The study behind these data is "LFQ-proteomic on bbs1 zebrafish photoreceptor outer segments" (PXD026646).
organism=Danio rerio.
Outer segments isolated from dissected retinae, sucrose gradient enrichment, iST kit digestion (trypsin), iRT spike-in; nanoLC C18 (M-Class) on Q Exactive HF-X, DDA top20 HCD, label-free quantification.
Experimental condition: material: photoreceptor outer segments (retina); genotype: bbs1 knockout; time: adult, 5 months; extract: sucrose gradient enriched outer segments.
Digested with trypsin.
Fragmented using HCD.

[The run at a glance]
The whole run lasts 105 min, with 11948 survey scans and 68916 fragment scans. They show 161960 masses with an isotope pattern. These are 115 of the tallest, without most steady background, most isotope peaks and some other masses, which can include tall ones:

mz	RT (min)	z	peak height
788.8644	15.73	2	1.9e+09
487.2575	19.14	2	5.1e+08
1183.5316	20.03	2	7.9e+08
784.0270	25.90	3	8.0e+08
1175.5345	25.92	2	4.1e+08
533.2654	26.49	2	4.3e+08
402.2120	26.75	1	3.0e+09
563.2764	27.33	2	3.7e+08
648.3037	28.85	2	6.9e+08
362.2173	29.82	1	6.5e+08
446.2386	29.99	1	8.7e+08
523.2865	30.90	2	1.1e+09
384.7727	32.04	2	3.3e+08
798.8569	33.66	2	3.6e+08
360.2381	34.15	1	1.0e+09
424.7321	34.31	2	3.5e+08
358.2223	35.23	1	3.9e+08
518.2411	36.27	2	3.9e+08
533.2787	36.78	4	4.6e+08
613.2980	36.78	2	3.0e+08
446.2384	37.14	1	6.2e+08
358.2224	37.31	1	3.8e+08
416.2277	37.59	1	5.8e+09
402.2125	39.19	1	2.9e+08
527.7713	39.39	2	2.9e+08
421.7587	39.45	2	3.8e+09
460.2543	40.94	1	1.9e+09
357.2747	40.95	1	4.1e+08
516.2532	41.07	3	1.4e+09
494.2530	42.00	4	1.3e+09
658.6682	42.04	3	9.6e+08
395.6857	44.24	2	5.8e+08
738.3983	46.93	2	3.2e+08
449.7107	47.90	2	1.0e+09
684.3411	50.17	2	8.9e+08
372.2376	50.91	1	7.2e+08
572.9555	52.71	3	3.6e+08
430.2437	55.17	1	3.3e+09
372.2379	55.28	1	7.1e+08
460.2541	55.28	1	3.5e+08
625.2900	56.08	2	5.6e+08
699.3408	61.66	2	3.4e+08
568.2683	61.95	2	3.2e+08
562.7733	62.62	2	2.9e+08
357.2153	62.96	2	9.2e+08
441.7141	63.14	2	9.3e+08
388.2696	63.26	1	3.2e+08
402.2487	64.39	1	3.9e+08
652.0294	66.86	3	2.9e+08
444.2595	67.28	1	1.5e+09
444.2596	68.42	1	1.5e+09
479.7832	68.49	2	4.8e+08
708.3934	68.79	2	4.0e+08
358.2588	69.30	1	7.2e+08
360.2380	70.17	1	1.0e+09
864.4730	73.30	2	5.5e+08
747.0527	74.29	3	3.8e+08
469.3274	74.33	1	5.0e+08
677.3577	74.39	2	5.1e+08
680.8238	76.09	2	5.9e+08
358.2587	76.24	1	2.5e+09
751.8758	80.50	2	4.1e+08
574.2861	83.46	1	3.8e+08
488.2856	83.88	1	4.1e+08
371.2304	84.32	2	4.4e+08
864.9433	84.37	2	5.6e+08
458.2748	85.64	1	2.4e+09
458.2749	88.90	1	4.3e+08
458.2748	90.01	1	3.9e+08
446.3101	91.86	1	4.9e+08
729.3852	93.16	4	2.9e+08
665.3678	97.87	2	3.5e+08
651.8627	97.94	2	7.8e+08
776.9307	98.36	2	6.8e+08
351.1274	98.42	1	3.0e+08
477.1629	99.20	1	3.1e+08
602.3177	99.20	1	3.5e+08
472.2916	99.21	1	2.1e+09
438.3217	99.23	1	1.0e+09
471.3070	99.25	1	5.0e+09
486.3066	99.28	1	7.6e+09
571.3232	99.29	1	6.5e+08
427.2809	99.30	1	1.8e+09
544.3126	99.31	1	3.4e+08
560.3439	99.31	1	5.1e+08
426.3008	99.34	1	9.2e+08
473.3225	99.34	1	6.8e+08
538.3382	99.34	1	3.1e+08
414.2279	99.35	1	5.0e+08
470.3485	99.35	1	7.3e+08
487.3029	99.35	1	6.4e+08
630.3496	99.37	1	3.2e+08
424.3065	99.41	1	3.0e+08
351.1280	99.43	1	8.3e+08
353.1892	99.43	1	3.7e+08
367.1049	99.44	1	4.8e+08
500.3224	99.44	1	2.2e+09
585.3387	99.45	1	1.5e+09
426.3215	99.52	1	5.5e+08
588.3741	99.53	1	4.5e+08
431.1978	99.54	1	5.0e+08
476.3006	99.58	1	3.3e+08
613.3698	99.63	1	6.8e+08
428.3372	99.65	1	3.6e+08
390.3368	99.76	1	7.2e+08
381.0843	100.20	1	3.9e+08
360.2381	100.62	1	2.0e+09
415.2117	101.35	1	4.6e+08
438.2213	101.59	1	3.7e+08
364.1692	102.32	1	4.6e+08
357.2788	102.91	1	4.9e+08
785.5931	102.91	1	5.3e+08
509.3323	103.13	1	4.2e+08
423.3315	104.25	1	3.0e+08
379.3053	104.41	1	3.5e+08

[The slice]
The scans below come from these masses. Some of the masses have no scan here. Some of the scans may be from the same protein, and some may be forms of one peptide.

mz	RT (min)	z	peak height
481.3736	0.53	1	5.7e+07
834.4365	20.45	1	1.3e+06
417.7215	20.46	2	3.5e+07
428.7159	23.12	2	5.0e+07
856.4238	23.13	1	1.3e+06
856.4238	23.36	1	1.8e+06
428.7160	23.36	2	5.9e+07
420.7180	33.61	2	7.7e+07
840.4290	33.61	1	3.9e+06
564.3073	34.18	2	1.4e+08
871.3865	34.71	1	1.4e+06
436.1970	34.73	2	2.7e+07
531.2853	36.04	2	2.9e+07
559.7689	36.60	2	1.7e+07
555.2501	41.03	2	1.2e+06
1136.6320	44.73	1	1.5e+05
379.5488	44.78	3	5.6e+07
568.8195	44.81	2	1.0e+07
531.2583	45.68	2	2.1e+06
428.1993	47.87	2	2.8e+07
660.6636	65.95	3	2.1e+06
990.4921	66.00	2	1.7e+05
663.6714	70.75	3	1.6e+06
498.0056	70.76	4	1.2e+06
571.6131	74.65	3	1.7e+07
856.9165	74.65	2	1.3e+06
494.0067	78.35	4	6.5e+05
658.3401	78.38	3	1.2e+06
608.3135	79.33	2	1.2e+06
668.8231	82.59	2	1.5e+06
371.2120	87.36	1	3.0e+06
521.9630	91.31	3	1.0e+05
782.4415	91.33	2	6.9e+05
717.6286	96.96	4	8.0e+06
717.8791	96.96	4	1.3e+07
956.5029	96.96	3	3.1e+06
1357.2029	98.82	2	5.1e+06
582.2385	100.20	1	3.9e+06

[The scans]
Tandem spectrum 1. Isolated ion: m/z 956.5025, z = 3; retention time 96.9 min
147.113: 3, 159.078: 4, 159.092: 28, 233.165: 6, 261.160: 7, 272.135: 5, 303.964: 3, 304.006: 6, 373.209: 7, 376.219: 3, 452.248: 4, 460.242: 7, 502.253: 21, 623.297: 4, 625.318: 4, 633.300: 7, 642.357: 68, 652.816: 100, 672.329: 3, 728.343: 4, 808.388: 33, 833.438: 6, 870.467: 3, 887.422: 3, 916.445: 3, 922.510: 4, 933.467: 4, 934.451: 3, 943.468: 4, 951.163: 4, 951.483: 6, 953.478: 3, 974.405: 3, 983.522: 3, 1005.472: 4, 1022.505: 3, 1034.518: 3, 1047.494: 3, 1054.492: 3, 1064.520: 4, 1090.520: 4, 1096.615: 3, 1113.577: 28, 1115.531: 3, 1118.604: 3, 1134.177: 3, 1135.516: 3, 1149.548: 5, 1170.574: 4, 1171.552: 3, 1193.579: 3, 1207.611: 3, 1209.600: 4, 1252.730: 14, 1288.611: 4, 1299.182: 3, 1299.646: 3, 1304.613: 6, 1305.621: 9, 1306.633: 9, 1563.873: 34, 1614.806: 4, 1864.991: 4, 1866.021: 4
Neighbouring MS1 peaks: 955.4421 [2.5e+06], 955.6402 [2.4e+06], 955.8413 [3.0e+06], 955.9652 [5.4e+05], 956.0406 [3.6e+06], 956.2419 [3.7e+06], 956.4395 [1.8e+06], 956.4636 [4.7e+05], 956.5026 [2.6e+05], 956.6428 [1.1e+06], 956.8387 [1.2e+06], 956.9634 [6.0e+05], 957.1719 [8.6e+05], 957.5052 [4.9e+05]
Assigned peaks:
ion	m/z
y5	642.36
y7 +ID	870.47
y11	1252.73
y14 +PVD	1563.87
y17 +SVD	1864.99
b2 +RD	272.14
b5 +FVD	633.30
b8^2 +RVD	502.25
b9 +S	1090.52
b11 +VD	1304.61
b11^2	652.82
b14^2 +PVD	808.39
b20^2	1113.58
b17-NH3^2	934.45
b11 13C	1305.62
b11 13C2	1306.63
Putative peptide: RDFVDRVDSVDPVDGVILIDPEQLR (probable, 90%)
Protein: S-arrestin (saga, Q6NUV2)

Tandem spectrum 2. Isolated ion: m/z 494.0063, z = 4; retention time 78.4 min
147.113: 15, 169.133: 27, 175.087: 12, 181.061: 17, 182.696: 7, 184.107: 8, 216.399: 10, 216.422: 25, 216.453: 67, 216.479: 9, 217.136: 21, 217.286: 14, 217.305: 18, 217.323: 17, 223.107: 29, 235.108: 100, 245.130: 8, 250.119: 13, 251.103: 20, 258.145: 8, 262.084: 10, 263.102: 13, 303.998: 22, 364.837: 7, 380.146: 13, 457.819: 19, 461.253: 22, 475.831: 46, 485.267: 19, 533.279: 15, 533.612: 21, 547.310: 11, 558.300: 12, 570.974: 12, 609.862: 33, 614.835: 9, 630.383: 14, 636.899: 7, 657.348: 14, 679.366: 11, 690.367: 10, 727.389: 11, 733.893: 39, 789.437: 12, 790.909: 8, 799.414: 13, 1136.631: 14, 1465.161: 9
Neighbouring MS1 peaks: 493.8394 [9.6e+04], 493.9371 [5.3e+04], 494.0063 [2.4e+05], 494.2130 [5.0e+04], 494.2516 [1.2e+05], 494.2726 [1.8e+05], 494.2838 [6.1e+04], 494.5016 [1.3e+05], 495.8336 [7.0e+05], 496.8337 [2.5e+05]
Assigned peaks:
ion	m/z
y1 +K	147.11
y5	547.31
y7 +LE	789.44
y10 +PLH	1136.63
y13^2 +SDK	733.89
y14^2 +M	799.41
y14^3	533.28
y15^3 +L	570.97
b2 +DF	263.10
y2-H2O	258.15
y14-NH3^2	790.91
a2	235.11
y14^3 13C	533.61
Putative peptide: DFLMSDKPLHLEASLEK (secure, 99%)
Protein: S-arrestin (saga, Q6NUV2)

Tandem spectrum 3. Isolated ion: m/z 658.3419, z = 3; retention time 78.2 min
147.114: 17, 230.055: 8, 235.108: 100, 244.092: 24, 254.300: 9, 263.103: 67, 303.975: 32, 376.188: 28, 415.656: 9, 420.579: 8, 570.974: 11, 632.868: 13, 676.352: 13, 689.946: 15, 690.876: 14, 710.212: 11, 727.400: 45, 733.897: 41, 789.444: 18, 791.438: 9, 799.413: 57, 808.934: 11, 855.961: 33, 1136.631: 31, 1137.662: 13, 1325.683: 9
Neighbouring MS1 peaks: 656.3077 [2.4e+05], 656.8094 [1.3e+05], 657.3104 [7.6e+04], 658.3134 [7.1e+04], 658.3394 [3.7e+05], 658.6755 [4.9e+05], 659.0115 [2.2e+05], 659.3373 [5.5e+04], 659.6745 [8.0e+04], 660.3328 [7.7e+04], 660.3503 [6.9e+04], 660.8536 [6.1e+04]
The same neutral mass as scan 2, at another charge and at about the same time. Shared peaks include that scan's b2, y1, y7, y10, y13^2, y14^2 and y15^3.
Assigned peaks:
ion	m/z
y1 +K	147.11
y6	676.35
y7 +L	789.44
y10 +PLH	1136.63
y11^2 +K	632.87
y13^2 +SD	733.90
y14^2 +M	799.41
y15^2 +L	855.96
y15^3	570.97
b2 +DF	263.10
b3 +L	376.19
a2	235.11
Putative peptide: DFLMSDKPLHLEASLEK (secure, 99%)
Protein: S-arrestin (saga, Q6NUV2)

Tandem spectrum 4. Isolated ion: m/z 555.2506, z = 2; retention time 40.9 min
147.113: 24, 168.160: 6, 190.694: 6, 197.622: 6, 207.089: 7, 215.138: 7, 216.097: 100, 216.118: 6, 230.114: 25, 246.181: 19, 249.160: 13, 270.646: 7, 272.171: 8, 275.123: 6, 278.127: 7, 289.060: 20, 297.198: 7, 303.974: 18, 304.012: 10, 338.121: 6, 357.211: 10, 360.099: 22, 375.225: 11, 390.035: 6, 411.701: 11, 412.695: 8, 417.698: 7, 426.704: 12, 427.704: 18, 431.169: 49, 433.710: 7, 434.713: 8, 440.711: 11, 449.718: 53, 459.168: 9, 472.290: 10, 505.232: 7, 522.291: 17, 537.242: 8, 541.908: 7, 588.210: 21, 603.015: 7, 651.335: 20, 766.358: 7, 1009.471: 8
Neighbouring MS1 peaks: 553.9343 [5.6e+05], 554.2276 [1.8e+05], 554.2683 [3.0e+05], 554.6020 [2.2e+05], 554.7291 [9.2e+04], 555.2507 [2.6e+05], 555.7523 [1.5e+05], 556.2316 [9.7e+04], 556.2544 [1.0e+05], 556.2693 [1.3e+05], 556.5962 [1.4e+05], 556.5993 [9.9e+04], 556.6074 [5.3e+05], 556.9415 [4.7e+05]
Assigned peaks:
ion	m/z
y1 +K	147.11
y2 +V	246.18
y3 +E	375.23
y4 +F	522.29
y5 +E	651.34
b2 +HC[+47.9847]	289.06
b3 +A	360.10
b4 +V	459.17
b5 +E	588.21
y3-H2O	357.21
a4	431.17
int. VEFE	505.23
Putative peptide: HC[+47.9847]AVEFEVK (probable, 90%)
Protein: S-arrestin (saga, Q6NUV2)

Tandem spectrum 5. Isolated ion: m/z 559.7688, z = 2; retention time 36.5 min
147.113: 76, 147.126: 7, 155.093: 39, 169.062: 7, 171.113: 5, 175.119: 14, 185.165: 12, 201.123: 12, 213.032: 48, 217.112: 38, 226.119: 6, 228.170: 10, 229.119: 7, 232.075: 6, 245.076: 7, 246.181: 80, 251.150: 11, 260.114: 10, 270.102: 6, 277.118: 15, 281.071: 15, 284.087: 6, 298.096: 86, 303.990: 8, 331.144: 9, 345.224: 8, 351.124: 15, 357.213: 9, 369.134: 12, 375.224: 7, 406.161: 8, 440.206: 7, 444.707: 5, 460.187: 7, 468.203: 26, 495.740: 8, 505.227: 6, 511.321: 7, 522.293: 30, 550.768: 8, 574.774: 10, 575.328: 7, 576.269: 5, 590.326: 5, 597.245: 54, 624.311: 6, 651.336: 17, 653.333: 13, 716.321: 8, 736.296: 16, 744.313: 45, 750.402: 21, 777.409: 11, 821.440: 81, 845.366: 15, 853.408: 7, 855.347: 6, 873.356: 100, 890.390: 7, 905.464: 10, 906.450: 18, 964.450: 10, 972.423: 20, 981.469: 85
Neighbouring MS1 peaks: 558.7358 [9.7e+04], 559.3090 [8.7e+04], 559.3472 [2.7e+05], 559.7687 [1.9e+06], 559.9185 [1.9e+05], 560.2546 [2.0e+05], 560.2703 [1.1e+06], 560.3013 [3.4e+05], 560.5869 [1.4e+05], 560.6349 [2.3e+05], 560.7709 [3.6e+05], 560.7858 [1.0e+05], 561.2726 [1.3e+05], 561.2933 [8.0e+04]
Against scan 4, this peptide measures about 9.04 Da heavier. Shared peaks include that scan's y1, y2, y3, y4 and y5. Moved by the same mass: that scan's b2 to 298.10, b3 to 369.13, b4 to 468.20, b5 to 597.25.
Assigned peaks:
ion	m/z
y1 +K	147.11
y2 +V	246.18
y3 +E	375.22
y4 +F	522.29
y5 +E	651.34
y6 +V	750.40
y7 +A	821.44
y8 +C[+57.0215]	981.47
b2 +HC[+57.0215]	298.10
b3 +A	369.13
b4 +V	468.20
b5 +E	597.25
b6 +F	744.31
b7 +E	873.36
b8 +V	972.42
y2-H2O	228.17
y3-H2O	357.21
y8-NH3	964.45
b3-H2O	351.12
b7-H2O	855.35
a2	270.10
a4	440.21
a6	716.32
a7	845.37
precursor-H2O^2	550.77
int. AV	171.11
int. VE-CO	201.12
int. VE	229.12
int. C[+57.0215]A	232.08
int. EF	277.12
int. C[+57.0215]AV	331.14
int. EFE	406.16
int. C[+57.0215]AVE	460.19
int. VEFE	505.23
Putative peptide: HC[+57.0215]AVEFEVK (secure, 99%)
Protein: S-arrestin (saga, Q6NUV2)

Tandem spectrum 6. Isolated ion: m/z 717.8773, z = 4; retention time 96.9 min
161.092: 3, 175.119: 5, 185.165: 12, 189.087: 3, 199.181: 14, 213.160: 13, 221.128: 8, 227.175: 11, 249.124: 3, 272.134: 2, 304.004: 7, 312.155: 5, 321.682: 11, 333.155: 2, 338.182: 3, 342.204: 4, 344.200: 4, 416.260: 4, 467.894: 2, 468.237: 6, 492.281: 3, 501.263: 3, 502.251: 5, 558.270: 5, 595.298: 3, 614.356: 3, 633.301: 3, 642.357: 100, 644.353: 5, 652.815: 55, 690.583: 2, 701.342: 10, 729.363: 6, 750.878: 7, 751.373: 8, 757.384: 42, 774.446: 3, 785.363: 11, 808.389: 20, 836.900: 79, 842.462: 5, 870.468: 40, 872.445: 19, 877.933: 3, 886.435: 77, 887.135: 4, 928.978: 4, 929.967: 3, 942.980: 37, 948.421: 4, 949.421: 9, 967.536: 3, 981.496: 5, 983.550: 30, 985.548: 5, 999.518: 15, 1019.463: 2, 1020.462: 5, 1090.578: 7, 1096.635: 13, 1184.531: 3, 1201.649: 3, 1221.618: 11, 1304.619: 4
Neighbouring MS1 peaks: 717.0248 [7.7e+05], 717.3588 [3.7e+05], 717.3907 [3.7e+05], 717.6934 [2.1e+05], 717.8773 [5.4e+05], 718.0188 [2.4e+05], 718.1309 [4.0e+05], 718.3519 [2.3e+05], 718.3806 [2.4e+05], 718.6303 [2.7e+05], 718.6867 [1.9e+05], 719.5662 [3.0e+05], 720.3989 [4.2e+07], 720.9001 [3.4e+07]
Assigned peaks:
ion	m/z
y1 +R	175.12
y3 +QL	416.26
y5 +PE	642.36
y5^2	321.68
y6 +D	757.38
y7 +I	870.47
y8 +L	983.55
y8^2	492.28
y9 +I	1096.64
b2 +RD	272.13
b5 +FVD	633.30
b8^2 +RVD	502.25
b10^2 +SV	595.30
b11 +D	1304.62
b11^2	652.82
b12^2 +P	701.34
b12^3	467.89
b13^2 +V	750.88
b14^2 +D	808.39
b15^2 +G	836.90
b15^3	558.27
b16^2 +V	886.44
b17^2 +I	942.98
b18^2 +L	999.52
int. VI-CO	185.17
int. IL-CO	199.18
int. VI	213.16
int. IL	227.18
int. VDP	312.16
int. LID	342.20
b13^2 13C	751.37
Putative peptide: RDFVDRVDSVDPVDGVILIDPEQLR isolated at M+1 (secure, 99%)
Protein: S-arrestin (saga, Q6NUV2)

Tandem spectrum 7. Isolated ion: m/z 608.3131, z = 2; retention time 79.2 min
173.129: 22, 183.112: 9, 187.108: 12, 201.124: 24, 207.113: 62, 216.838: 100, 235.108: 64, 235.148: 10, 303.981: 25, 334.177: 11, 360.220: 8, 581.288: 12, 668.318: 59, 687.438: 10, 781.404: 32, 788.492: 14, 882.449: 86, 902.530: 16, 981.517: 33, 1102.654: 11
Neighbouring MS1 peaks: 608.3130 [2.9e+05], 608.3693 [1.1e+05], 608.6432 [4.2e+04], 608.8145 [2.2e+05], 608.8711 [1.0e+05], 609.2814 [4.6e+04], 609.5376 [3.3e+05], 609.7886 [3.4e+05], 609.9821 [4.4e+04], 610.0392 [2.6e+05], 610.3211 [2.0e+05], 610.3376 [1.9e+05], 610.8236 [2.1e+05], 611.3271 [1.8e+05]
Assigned peaks:
ion	m/z
y4	581.29
y5 +S	668.32
y6 +L	781.40
y7 +T	882.45
y8 +V	981.52
b2 +AY	235.11
b3 +V	334.18
a2	207.11
int. VT-CO	173.13
int. VT-H2O	183.11
int. VT	201.12
Putative peptide: AYVTLSC[+57.0215]VFR (secure, 99%)
Protein: S-arrestin (saga, Q6NUV2)

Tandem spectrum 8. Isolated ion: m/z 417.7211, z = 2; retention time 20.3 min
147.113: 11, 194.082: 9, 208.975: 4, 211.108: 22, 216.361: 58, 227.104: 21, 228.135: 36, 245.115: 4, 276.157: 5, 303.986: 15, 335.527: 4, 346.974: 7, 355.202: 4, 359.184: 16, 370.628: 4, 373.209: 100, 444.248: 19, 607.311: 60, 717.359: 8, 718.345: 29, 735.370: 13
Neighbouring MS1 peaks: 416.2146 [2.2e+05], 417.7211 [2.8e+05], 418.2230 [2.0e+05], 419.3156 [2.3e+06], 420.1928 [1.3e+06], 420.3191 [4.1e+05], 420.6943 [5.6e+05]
Assigned peaks:
ion	m/z
y1 +K	147.11
y2 +E	276.16
y3 +P	373.21
y4 +A	444.25
y5 +Y	607.31
y6 +Q	735.37
b2 +VQ	228.14
y3-H2O	355.20
y6-H2O	717.36
y6-NH3	718.35
y6-H2O^2	359.18
b2-NH3	211.11
int. PE	227.10
Putative peptide: VQYAPEK (secure, 99%)
Protein: S-arrestin (saga, Q6NUV2)

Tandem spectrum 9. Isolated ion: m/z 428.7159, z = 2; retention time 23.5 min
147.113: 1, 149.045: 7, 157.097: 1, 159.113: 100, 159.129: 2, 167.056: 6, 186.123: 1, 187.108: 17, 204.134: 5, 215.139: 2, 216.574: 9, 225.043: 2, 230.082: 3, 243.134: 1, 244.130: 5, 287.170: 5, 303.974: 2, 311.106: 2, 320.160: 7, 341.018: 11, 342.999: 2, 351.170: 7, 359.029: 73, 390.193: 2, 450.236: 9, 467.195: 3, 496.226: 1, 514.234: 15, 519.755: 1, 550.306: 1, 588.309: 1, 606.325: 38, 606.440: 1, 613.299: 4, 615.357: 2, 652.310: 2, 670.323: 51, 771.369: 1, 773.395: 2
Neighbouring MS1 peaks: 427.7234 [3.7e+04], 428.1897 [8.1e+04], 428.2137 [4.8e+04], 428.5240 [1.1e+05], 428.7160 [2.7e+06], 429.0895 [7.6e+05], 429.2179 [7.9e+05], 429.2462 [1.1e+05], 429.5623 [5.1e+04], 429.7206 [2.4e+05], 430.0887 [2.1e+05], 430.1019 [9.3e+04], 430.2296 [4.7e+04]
Assigned peaks:
ion	m/z
y1 +K	147.11
y2 +G	204.13
y3 +M[+15.9949]	351.17
y4 +Y	514.23
y5 +V	613.30
y6 +G	670.32
b2 +SV	187.11
b3 +G	244.13
y2-H2O	186.12
y3-CH4SO	287.17
y4-CH4SO	450.24
y4-H2O	496.23
y6-CH4SO	606.33
a2	159.11
int. VG	157.10
int. YM[+15.9949]	311.11
int. GVY	320.16
int. GVYM[+15.9949]	467.20
Putative peptide: SVGVYM[+15.9949]GK (secure, 99%)
Protein: S-arrestin (saga, Q6NUV2)

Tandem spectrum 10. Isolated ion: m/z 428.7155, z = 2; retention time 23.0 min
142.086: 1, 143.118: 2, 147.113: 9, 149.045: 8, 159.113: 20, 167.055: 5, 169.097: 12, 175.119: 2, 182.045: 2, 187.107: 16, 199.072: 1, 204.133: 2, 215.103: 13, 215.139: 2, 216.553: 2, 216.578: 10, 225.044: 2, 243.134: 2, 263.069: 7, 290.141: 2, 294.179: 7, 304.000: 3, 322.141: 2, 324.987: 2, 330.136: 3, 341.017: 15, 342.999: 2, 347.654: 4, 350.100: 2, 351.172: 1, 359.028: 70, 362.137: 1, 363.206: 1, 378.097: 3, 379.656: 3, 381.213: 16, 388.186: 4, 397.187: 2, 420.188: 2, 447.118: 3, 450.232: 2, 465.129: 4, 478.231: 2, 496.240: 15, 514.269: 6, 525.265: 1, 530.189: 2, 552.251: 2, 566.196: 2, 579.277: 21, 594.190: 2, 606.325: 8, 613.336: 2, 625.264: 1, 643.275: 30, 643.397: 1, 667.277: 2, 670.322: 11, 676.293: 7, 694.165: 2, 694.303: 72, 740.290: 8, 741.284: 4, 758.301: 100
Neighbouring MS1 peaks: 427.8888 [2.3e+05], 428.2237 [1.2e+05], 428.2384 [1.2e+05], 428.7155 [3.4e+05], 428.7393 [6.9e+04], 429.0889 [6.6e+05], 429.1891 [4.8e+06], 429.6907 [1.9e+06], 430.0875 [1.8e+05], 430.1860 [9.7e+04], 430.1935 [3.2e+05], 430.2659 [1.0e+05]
The same precursor as scan 9. Recurring here: that scan's b2, y1, y2, y3 and y6.
Assigned peaks:
ion	m/z
y1 +K	147.11
y2 +G	204.13
y3 +M[+15.9949]	351.17
y6 +GVY	670.32
b2 +SV	187.11
y4-CH4SO	450.23
y6-CH4SO	606.33
b2-H2O	169.10
a2	159.11
Putative peptide: SVGVYM[+15.9949]GK (probable, 90%)
Protein: S-arrestin (saga, Q6NUV2)
Likely interfering peptide: VDM[+15.9949]DSFK, charge 2, m/z 429.19; its peaks: b2 215.10, y2 294.18, b3 362.14, y3 381.21, y4 496.24, y5 643.28, y6 758.30

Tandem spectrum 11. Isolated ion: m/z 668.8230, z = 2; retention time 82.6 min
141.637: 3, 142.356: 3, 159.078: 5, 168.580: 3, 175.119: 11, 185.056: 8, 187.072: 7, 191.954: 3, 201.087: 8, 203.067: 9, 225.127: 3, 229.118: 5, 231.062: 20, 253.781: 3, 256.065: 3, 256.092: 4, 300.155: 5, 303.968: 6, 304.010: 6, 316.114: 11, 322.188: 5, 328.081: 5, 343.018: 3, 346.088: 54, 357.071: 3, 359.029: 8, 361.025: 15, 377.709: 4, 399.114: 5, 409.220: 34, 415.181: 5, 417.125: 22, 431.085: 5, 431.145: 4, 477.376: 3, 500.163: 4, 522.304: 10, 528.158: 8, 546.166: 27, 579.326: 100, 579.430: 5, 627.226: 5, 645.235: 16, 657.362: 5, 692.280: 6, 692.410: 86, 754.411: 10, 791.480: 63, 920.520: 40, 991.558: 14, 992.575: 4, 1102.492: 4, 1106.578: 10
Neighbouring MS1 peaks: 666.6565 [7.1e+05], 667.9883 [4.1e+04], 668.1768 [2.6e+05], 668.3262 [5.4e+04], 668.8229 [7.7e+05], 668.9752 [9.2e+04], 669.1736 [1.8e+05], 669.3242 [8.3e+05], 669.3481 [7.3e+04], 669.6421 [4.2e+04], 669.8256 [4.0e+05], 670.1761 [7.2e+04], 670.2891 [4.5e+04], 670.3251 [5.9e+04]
Assigned peaks:
ion	m/z
y1 +R	175.12
y2 +F	322.19
y3 +S	409.22
y4 +I	522.30
y5 +G	579.33
y6 +L	692.41
y7 +V	791.48
y8 +E	920.52
y9 +A	991.56
y10 +D	1106.58
b2 +DD	231.06
b3 +D	346.09
b4 +A	417.13
b5 +E	546.17
b6 +V	645.24
b3-H2O	328.08
b4-H2O	399.11
b5-H2O	528.16
b6-H2O	627.23
a2	203.07
int. DA-CO	159.08
int. DA	187.07
int. AE	201.09
int. EV	229.12
int. AEV	300.16
int. DAE	316.11
int. DAEV	415.18
int. DDAE	431.15
Putative peptide: DDDAEVLGISFR (secure, 99%)
Protein: S-arrestin (saga, Q6NUV2)

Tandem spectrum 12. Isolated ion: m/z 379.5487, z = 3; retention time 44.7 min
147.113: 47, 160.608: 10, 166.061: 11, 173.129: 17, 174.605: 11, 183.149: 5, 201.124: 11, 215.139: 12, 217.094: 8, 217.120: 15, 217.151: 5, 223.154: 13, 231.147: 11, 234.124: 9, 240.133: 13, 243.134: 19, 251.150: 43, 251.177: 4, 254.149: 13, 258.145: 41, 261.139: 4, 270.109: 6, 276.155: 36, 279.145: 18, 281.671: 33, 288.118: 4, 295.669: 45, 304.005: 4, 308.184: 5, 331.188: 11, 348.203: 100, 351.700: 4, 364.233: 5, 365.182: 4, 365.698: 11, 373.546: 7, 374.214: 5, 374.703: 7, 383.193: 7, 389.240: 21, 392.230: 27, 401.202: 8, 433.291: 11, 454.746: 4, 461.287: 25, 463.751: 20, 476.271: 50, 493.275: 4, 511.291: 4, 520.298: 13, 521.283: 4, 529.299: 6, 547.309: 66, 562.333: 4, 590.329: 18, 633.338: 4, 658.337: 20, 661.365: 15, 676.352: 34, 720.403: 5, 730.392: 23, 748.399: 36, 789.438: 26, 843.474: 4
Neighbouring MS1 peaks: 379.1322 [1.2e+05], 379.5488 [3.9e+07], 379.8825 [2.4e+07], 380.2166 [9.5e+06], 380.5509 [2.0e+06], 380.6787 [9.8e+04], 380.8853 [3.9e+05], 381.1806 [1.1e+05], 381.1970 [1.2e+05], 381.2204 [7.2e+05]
Compared with scan 2, this peptide measures about 836.37 Da lighter. Recurring here: that scan's y1, y5 and y7.
Assigned peaks:
ion	m/z
y1 +K	147.11
y2 +E	276.16
y3 +L	389.24
y4 +S	476.27
y5 +A	547.31
y6 +E	676.35
y7 +L	789.44
y8^2 +H	463.75
y9^2 +L	520.30
b3 +PLH	348.20
b3^2	174.61
b4 +L	461.29
b4^2	231.15
b5 +E	590.33
b5^2	295.67
b6 +A	661.37
b6^2	331.19
b7 +S	748.40
b7^2	374.70
y2-H2O	258.15
y5-H2O	529.30
y6-H2O	658.34
y8-H2O^2	454.75
y9-H2O^2	511.29
b7-H2O	730.39
b7-H2O^2	365.70
b8-H2O	843.47
a2	183.15
a4	433.29
a5	562.33
a7	720.40
precursor-H2O^3	373.55
int. SL-CO	173.13
int. SL	201.12
int. LE-CO	215.14
int. LH-CO	223.15
int. LE	243.13
int. LH	251.15
int. EAS-H2O	270.11
int. EAS	288.12
int. LHL	364.23
int. LEAS	401.20
int. LHLE	493.28
Putative peptide: PLHLEASLEK (secure, 99%)
Protein: S-arrestin (saga, Q6NUV2)

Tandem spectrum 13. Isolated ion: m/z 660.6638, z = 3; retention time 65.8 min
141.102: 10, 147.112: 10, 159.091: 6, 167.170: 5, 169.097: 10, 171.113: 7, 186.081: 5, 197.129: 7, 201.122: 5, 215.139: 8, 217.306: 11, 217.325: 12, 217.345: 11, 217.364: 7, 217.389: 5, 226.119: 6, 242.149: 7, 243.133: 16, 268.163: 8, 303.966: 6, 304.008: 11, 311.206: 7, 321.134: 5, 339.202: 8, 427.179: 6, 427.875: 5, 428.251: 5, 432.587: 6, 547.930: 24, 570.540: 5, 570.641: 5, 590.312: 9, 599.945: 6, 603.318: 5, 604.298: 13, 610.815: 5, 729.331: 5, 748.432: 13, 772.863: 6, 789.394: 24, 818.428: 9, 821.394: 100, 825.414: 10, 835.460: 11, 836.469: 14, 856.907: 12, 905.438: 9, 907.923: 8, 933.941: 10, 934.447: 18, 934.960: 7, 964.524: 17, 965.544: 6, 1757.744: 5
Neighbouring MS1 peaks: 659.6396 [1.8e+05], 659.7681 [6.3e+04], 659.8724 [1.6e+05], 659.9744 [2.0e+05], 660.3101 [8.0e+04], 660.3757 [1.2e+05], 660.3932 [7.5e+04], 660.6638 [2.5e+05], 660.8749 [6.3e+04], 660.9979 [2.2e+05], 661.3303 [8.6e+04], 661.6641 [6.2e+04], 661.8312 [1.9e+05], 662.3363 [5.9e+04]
Assigned peaks:
ion	m/z
y1 +K	147.11
y13^2	772.86
y14^2 +P	821.39
y15^2 +A	856.91
y16^2 +P	905.44
y17^2 +G	933.94
b2 +LG	171.11
b3 +P	268.16
b4 +A	339.20
y14-CH4SO^2	789.39
b12-NH3^2	604.30
a4	311.21
int. GPA	226.12
y17^2 13C	934.45
Putative peptide: LGPAPSVETTRDFLM[+15.9949]SDK (probable, 90%)
Protein: S-arrestin (saga, Q6NUV2)

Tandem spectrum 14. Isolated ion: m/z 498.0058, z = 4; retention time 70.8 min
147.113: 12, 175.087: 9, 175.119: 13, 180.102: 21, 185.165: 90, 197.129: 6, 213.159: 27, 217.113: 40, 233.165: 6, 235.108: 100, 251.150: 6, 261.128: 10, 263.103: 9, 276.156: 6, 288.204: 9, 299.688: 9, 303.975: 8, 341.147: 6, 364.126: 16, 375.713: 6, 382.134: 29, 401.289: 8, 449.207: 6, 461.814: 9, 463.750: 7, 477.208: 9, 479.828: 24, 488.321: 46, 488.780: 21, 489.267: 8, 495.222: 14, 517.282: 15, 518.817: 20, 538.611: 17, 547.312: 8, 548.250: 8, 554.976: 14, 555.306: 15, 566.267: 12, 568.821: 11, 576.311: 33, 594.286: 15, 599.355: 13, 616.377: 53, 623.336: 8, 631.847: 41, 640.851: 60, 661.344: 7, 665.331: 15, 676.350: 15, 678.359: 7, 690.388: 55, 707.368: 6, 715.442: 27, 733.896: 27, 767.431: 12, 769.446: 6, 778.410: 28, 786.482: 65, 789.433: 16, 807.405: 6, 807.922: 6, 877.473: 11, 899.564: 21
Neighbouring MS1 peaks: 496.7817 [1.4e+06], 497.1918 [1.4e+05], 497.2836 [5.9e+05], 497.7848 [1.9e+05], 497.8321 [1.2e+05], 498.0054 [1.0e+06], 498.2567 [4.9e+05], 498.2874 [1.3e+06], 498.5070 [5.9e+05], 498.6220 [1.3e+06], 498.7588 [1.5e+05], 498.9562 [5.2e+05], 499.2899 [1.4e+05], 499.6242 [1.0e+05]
Compared with scan 3, the neutral mass is about 15.99 Da heavier. Shared peaks include scan 3's b2, y1, y6, y7 and y13^2. Moved by the same mass, divided by the ion's charge: that scan's y14^2 to 807.41, y15^3 to 576.31.
Assigned peaks:
ion	m/z
y1 +K	147.11
y2 +E	276.16
y5 +ASL	547.31
y6 +E	676.35
y7 +L	789.43
y8^2 +H	463.75
y10^2 +PL	568.82
y12^2 +DK	690.39
y13^2 +S	733.90
y14^2 +M[+15.9949]	807.41
y14^3	538.61
y15^3 +L	576.31
b2 +DF	263.10
a2	235.11
Putative peptide: DFLM[+15.9949]SDKPLHLEASLEK (secure, 99%)
Protein: S-arrestin (saga, Q6NUV2)

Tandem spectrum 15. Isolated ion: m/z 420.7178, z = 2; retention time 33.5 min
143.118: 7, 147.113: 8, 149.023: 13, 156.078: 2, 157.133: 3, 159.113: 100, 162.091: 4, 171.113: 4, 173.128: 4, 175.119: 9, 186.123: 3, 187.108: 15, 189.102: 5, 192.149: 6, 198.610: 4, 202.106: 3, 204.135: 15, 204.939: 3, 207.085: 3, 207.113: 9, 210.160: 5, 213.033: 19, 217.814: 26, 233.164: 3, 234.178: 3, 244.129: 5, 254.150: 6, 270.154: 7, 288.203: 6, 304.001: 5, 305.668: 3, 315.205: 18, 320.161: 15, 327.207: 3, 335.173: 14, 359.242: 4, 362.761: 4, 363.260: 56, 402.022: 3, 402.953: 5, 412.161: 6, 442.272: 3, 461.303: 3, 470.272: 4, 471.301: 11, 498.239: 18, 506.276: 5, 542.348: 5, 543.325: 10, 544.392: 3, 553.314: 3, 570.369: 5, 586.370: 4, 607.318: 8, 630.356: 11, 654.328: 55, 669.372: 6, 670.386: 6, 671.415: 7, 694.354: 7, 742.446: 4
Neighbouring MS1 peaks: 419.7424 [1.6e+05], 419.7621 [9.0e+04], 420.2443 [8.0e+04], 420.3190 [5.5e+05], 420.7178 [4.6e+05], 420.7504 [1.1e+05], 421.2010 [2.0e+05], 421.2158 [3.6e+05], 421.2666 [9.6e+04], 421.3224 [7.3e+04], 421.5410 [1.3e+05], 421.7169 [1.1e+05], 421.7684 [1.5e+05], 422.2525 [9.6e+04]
Compared with scan 10, the neutral mass is about 16.00 Da lighter. The peaks in common include that scan's b2, y1 and y2. Shifted by that mass: scan 10's y3 to 335.17, y6 to 654.33.
Assigned peaks:
ion	m/z
y1 +K	147.11
y2 +G	204.14
y3 +M	335.17
y4 +Y	498.24
y6 +GV	654.33
b2 +SV	187.11
b3 +G	244.13
y2-H2O	186.12
a2	159.11
int. GVY	320.16
Putative peptide: SVGVYMGK (secure, 99%)
Protein: S-arrestin (saga, Q6NUV2)

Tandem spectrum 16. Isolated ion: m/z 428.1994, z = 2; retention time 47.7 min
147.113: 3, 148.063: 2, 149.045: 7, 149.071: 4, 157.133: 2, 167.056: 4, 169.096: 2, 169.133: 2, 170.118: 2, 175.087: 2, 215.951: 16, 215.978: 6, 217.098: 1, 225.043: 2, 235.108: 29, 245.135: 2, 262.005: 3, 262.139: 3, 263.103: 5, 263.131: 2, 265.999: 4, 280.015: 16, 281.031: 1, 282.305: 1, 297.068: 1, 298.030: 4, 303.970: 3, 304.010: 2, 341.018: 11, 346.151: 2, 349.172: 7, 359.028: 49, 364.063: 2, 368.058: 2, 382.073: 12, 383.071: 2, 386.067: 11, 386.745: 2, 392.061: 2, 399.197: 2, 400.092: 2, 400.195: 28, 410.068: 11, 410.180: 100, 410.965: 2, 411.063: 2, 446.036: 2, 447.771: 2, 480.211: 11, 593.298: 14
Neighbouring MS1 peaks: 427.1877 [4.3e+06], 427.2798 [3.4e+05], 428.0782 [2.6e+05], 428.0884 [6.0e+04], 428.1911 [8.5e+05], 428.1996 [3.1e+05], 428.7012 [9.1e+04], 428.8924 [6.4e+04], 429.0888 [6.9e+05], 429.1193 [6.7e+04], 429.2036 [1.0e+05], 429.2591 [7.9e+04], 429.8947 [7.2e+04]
Assigned peaks:
ion	m/z
y1 +K	147.11
y2 +D	262.14
y3 +S	349.17
y4 +M	480.21
y5 +L	593.30
b2 +DF	263.10
a2	235.11
Putative peptide: DFLMSDK (favoured, 80%)
Protein: S-arrestin (saga, Q6NUV2), if the peptide is right

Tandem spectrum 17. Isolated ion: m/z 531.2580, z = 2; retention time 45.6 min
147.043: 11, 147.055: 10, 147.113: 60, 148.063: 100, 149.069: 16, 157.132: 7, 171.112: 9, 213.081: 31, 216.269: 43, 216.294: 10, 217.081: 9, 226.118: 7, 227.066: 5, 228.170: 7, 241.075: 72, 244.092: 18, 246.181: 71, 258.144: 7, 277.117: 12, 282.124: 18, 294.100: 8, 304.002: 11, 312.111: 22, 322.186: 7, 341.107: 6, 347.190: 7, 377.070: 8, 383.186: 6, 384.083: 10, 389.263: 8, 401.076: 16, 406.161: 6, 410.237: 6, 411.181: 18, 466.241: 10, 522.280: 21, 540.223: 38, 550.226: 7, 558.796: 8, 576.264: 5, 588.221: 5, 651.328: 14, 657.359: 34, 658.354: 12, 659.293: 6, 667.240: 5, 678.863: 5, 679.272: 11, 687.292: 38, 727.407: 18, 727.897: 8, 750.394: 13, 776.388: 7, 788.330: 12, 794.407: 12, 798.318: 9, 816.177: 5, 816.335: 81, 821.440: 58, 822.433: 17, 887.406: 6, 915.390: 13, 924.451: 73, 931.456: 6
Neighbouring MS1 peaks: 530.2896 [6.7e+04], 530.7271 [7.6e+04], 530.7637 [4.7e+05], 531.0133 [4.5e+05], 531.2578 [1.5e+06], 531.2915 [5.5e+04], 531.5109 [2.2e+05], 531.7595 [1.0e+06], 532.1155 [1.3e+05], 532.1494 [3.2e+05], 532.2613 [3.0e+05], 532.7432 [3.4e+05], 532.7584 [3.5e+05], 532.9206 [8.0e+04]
Against scan 5, this peptide measures about 57.02 Da lighter. Shared peaks include that scan's y1, y2, y5 and y7. Shifted by that mass: that scan's b2 to 241.08, b3 to 312.11, b4 to 411.18, b5 to 540.22, b6 to 687.29.
Assigned peaks:
ion	m/z
y1 +K	147.11
y2 +V	246.18
y5 +EFE	651.33
y7 +AV	821.44
y8 +C	924.45
b2 +HC	241.08
b3 +A	312.11
b4 +V	411.18
b5 +E	540.22
b6 +F	687.29
b7 +E	816.34
y2-H2O	228.17
b3-H2O	294.10
b7-H2O	798.32
a2	213.08
a4	383.19
a6	659.29
int. AV	171.11
int. EF	277.12
int. EFE	406.16
Putative peptide: HCAVEFEVK (secure, 99%)
Protein: S-arrestin (saga, Q6NUV2)

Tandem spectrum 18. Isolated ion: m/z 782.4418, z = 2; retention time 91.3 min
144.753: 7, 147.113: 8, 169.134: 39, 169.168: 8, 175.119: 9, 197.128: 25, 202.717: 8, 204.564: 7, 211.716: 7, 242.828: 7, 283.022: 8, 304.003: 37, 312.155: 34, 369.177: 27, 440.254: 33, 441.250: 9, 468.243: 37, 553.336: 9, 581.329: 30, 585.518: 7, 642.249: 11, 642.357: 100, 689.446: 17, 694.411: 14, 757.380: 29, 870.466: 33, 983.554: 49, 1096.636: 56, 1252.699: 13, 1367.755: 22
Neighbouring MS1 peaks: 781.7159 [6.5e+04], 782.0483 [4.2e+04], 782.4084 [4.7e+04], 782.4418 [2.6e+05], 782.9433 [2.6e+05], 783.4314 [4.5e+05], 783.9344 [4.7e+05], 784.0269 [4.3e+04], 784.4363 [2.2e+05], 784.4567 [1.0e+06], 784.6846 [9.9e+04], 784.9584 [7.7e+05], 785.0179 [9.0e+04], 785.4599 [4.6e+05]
Assigned peaks:
ion	m/z
y1 +R	175.12
y5	642.36
y6 +D	757.38
y7 +I	870.47
y8 +L	983.55
y9 +I	1096.64
y12 +DGV	1367.76
b2 +PV	197.13
b3 +D	312.16
b4 +G	369.18
b5 +V	468.24
b6 +I	581.33
b7 +L	694.41
a2	169.13
a6	553.34
Putative peptide: PVDGVILIDPEQLR (secure, 99%)
Protein: S-arrestin (saga, Q6NUV2)

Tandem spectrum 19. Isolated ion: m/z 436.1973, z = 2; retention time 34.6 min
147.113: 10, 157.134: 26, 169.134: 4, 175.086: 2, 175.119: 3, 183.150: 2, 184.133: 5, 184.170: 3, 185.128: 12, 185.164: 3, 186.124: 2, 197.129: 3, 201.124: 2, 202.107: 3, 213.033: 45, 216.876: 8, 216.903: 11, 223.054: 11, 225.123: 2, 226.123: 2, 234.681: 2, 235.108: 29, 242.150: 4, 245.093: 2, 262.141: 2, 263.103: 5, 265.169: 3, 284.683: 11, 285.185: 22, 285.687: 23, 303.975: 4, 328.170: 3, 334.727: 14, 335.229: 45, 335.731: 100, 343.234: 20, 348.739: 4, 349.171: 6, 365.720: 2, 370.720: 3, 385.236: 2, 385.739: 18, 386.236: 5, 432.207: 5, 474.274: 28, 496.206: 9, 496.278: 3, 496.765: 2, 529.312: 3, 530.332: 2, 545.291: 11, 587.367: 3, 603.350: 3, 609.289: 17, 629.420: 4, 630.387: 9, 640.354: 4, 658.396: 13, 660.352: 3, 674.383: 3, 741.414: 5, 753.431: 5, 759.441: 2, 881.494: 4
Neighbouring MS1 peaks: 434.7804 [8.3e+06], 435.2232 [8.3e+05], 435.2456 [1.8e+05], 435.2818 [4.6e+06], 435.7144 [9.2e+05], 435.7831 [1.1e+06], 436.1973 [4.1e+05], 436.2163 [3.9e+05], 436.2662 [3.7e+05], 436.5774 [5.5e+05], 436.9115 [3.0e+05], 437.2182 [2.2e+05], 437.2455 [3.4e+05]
Assigned peaks:
ion	m/z
y1 +K	147.11
y2 +D	262.14
y3 +S	349.17
y4 +M[+15.9949]	496.21
y5 +L	609.29
b2 +DF	263.10
y4-CH4SO	432.21
y5-CH4SO	545.29
b2-H2O	245.09
a2	235.11
Putative peptide: DFLM[+15.9949]SDK (probable, 85%)
Protein: S-arrestin (saga, Q6NUV2)

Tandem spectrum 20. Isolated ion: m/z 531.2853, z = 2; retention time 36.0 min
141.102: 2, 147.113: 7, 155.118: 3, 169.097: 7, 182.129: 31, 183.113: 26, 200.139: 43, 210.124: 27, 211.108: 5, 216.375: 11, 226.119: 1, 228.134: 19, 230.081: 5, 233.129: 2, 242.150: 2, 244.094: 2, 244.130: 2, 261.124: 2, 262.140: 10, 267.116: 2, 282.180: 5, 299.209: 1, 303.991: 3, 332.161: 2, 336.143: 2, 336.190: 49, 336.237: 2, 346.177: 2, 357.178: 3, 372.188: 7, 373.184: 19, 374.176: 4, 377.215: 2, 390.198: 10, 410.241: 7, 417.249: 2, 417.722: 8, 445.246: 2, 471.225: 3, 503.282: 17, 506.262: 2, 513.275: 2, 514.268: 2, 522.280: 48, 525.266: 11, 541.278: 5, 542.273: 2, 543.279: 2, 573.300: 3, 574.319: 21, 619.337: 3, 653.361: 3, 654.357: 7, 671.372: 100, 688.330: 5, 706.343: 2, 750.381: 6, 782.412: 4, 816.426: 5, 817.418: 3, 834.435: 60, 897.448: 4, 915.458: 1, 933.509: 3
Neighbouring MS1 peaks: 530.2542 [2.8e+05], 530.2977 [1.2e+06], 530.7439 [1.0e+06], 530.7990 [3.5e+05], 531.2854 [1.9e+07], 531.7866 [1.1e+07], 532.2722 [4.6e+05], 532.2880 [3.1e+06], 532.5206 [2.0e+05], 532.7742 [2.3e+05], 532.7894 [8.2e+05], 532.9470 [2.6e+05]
Assigned peaks:
ion	m/z
y1 +K	147.11
y2 +D	262.14
y3 +Q	390.20
y4 +L	503.28
y5 +A	574.32
y6 +P	671.37
y6^2	336.19
y7 +Y	834.44
y7^2	417.72
y8 +V	933.51
b2 +QV	228.13
b8	915.46
y2-H2O	244.13
y3-H2O	372.19
y6-H2O	653.36
y7-H2O	816.43
b2-H2O	210.12
b2-NH3	211.11
b3-H2O	373.18
b4-NH3	471.23
b5-H2O	541.28
b6-H2O	654.36
b7-H2O	782.41
b8-H2O	897.45
a2	200.14
precursor-H2O^2	522.28
int. PA-CO	141.10
int. PA	169.10
int. YP-CO	233.13
int. LQ	242.15
int. QD	244.09
int. YP	261.12
int. PAL	282.18
int. YPA	332.16
int. LQD	357.18
int. PALQ	410.24
int. YPAL	445.25
int. PALQD	525.27
Putative peptide: QVYPALQDK (secure, 99%)
Protein: S-arrestin (saga, Q6NUV2)

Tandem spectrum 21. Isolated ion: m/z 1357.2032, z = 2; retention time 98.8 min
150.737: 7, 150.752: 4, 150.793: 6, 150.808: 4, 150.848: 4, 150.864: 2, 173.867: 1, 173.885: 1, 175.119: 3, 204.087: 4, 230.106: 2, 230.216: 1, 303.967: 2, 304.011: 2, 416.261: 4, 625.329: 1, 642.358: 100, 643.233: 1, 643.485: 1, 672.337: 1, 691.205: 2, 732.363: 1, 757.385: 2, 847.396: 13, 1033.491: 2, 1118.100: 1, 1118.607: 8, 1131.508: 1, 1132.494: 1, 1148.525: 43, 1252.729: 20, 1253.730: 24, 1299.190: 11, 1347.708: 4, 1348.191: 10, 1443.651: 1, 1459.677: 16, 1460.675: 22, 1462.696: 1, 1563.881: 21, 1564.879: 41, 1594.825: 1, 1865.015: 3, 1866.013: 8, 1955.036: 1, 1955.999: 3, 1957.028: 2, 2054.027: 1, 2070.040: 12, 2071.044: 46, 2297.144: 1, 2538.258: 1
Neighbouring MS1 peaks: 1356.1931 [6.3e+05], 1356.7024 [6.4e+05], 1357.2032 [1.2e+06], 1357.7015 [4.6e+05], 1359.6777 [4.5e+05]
Assigned peaks:
ion	m/z
y1 +R	175.12
y3 +QL	416.26
y5 +PE	642.36
y6 +D	757.39
y11	1252.73
y14 +PVD	1563.88
y17 +SVD	1865.02
y20^2 +RVD	1118.10
b6	732.36
b7 +D	847.40
b9 +SV	1033.49
b10 +D	1148.53
b13 +PVD	1459.68
b18	1955.04
b19 +D	2070.04
y5-NH3	625.33
b10-NH3	1131.51
precursor-NH3^2	1347.71
y20^2 13C	1118.61
y11 13C	1253.73
b13 13C	1460.68
y14 13C	1564.88
y17 13C	1866.01
b19 13C	2071.04
Putative peptide: DFVDRVDSVDPVDGVILIDPEQLR isolated at M+2 (probable, 90%)
Protein: S-arrestin (saga, Q6NUV2)

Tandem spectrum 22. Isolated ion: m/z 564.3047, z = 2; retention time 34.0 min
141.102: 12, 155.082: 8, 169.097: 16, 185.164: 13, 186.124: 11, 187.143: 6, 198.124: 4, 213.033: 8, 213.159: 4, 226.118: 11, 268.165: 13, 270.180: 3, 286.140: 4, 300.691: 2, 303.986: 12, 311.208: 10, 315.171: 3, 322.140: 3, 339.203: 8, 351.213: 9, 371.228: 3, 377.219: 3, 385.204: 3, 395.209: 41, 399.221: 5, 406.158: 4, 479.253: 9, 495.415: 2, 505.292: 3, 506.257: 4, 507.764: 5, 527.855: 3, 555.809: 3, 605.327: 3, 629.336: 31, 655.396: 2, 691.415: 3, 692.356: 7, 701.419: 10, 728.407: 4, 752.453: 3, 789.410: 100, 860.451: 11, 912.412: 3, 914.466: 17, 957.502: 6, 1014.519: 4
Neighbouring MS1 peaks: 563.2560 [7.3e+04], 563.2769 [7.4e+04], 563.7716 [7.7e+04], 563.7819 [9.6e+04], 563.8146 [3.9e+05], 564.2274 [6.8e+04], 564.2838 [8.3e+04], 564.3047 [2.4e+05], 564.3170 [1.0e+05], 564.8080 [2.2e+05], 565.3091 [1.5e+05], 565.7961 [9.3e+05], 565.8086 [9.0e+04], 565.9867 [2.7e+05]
Against scan 13, the neutral mass is about 852.37 Da lighter. Recurring here: scan 13's b3 and b4. Moved by the same mass, divided by the ion's charge: that scan's y14^2 to 395.21 (y7^2 here), y16^2 to 479.25 (y9^2 here), y17^2 to 507.76 (y10^2 here).
Assigned peaks:
ion	m/z
y3 +TTR	377.22
y4 +E	506.26
y5 +V	605.33
y6 +S	692.36
y7 +P	789.41
y7^2	395.21
y8 +A	860.45
y9 +P	957.50
y9^2	479.25
y10 +G	1014.52
y10^2	507.76
b3 +LGP	268.17
b4 +A	339.20
a4	311.21
int. PA-CO	141.10
int. GP	155.08
int. PA	169.10
int. GPA	226.12
Putative peptide: LGPAPSVETTR (secure, 99%)
Protein: S-arrestin (saga, Q6NUV2)

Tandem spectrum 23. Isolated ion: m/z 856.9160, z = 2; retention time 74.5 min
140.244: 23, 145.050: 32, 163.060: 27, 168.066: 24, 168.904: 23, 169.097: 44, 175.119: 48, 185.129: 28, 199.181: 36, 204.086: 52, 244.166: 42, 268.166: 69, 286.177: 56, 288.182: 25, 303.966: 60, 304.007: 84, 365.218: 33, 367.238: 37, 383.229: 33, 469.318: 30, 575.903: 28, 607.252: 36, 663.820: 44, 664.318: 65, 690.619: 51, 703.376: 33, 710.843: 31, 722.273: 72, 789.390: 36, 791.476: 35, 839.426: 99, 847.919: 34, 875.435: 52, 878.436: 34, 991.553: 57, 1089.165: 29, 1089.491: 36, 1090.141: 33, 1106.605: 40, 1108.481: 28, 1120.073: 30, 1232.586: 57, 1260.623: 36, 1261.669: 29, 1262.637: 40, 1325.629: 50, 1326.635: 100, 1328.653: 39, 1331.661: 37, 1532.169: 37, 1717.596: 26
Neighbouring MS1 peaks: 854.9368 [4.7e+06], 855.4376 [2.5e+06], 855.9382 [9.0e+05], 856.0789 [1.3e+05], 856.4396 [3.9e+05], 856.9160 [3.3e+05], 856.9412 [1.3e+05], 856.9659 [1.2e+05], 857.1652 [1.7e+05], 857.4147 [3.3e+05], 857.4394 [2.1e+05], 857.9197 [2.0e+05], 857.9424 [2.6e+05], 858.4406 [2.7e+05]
Compared with scan 11, the neutral mass is about 376.19 Da heavier. Recurring here: scan 11's y1, y7 and y9. Shifted by that mass: that scan's b2 to 607.25 (b5 here), b3 to 722.27 (b6 here).
Assigned peaks:
ion	m/z
y1 +R	175.12
y7	791.48
y9 +AE	991.55
b5	607.25
b6 +D	722.27
precursor-H2O^2	847.92
Putative peptide: YGRDDDAEVLGISFR (probable, 90%)
Protein: S-arrestin (saga, Q6NUV2)

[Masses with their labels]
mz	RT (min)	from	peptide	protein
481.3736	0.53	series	probably an ethoxylated polymer, in a series 44.026 Da apart in neutral mass	-
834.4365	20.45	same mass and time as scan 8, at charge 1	VQYAPEK	saga
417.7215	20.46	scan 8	VQYAPEK	saga
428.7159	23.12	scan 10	SVGVYM[+15.9949]GK	saga
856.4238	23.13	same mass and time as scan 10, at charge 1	SVGVYM[+15.9949]GK	saga
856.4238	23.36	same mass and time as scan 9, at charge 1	SVGVYM[+15.9949]GK	saga
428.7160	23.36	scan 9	SVGVYM[+15.9949]GK	saga
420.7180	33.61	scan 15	SVGVYMGK	saga
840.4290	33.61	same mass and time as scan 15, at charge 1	SVGVYMGK	saga
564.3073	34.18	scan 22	LGPAPSVETTR	saga
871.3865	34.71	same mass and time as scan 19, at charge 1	DFLM[+15.9949]SDK	saga
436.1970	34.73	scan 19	DFLM[+15.9949]SDK	saga
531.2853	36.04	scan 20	QVYPALQDK	saga
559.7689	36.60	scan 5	HC[+57.0215]AVEFEVK	saga
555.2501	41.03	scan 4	HC[+47.9847]AVEFEVK	saga
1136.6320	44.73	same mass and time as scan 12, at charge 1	PLHLEASLEK	saga
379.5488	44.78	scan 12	PLHLEASLEK	saga
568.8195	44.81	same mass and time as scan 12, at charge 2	PLHLEASLEK	saga
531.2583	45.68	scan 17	HCAVEFEVK	saga
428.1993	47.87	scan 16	DFLMSDK (uncertain)	saga, if the peptide is right
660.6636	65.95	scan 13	LGPAPSVETTRDFLM[+15.9949]SDK	saga
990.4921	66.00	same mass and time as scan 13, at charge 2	LGPAPSVETTRDFLM[+15.9949]SDK	saga
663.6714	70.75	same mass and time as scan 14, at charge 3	DFLM[+15.9949]SDKPLHLEASLEK	saga
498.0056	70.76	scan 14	DFLM[+15.9949]SDKPLHLEASLEK	saga
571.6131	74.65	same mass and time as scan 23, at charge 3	YGRDDDAEVLGISFR	saga
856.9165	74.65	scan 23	YGRDDDAEVLGISFR	saga
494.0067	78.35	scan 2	DFLMSDKPLHLEASLEK	saga
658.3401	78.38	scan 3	DFLMSDKPLHLEASLEK	saga
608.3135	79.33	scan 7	AYVTLSC[+57.0215]VFR	saga
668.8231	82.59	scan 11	DDDAEVLGISFR	saga
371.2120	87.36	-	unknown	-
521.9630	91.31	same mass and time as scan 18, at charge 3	PVDGVILIDPEQLR	saga
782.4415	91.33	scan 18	PVDGVILIDPEQLR	saga
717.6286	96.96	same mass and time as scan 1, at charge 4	RDFVDRVDSVDPVDGVILIDPEQLR	saga
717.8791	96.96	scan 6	RDFVDRVDSVDPVDGVILIDPEQLR isolated at M+1	saga
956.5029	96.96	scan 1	RDFVDRVDSVDPVDGVILIDPEQLR	saga
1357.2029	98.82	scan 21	DFVDRVDSVDPVDGVILIDPEQLR isolated at M+2	saga
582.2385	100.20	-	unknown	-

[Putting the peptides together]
- Scans 1, 2, 3, 4, 5, 6, 7, 8, 9, 10, 11, 12, 13, 14, 15, 17, 18, 19, 20, 21, 22 and 23: 15 peptides of S-arrestin (saga, Q6NUV2). These scans cover residues 16-48, 52-76, 85-93, 140-148 and 172-206 of its 392 residues. Scan 16 may belong here too.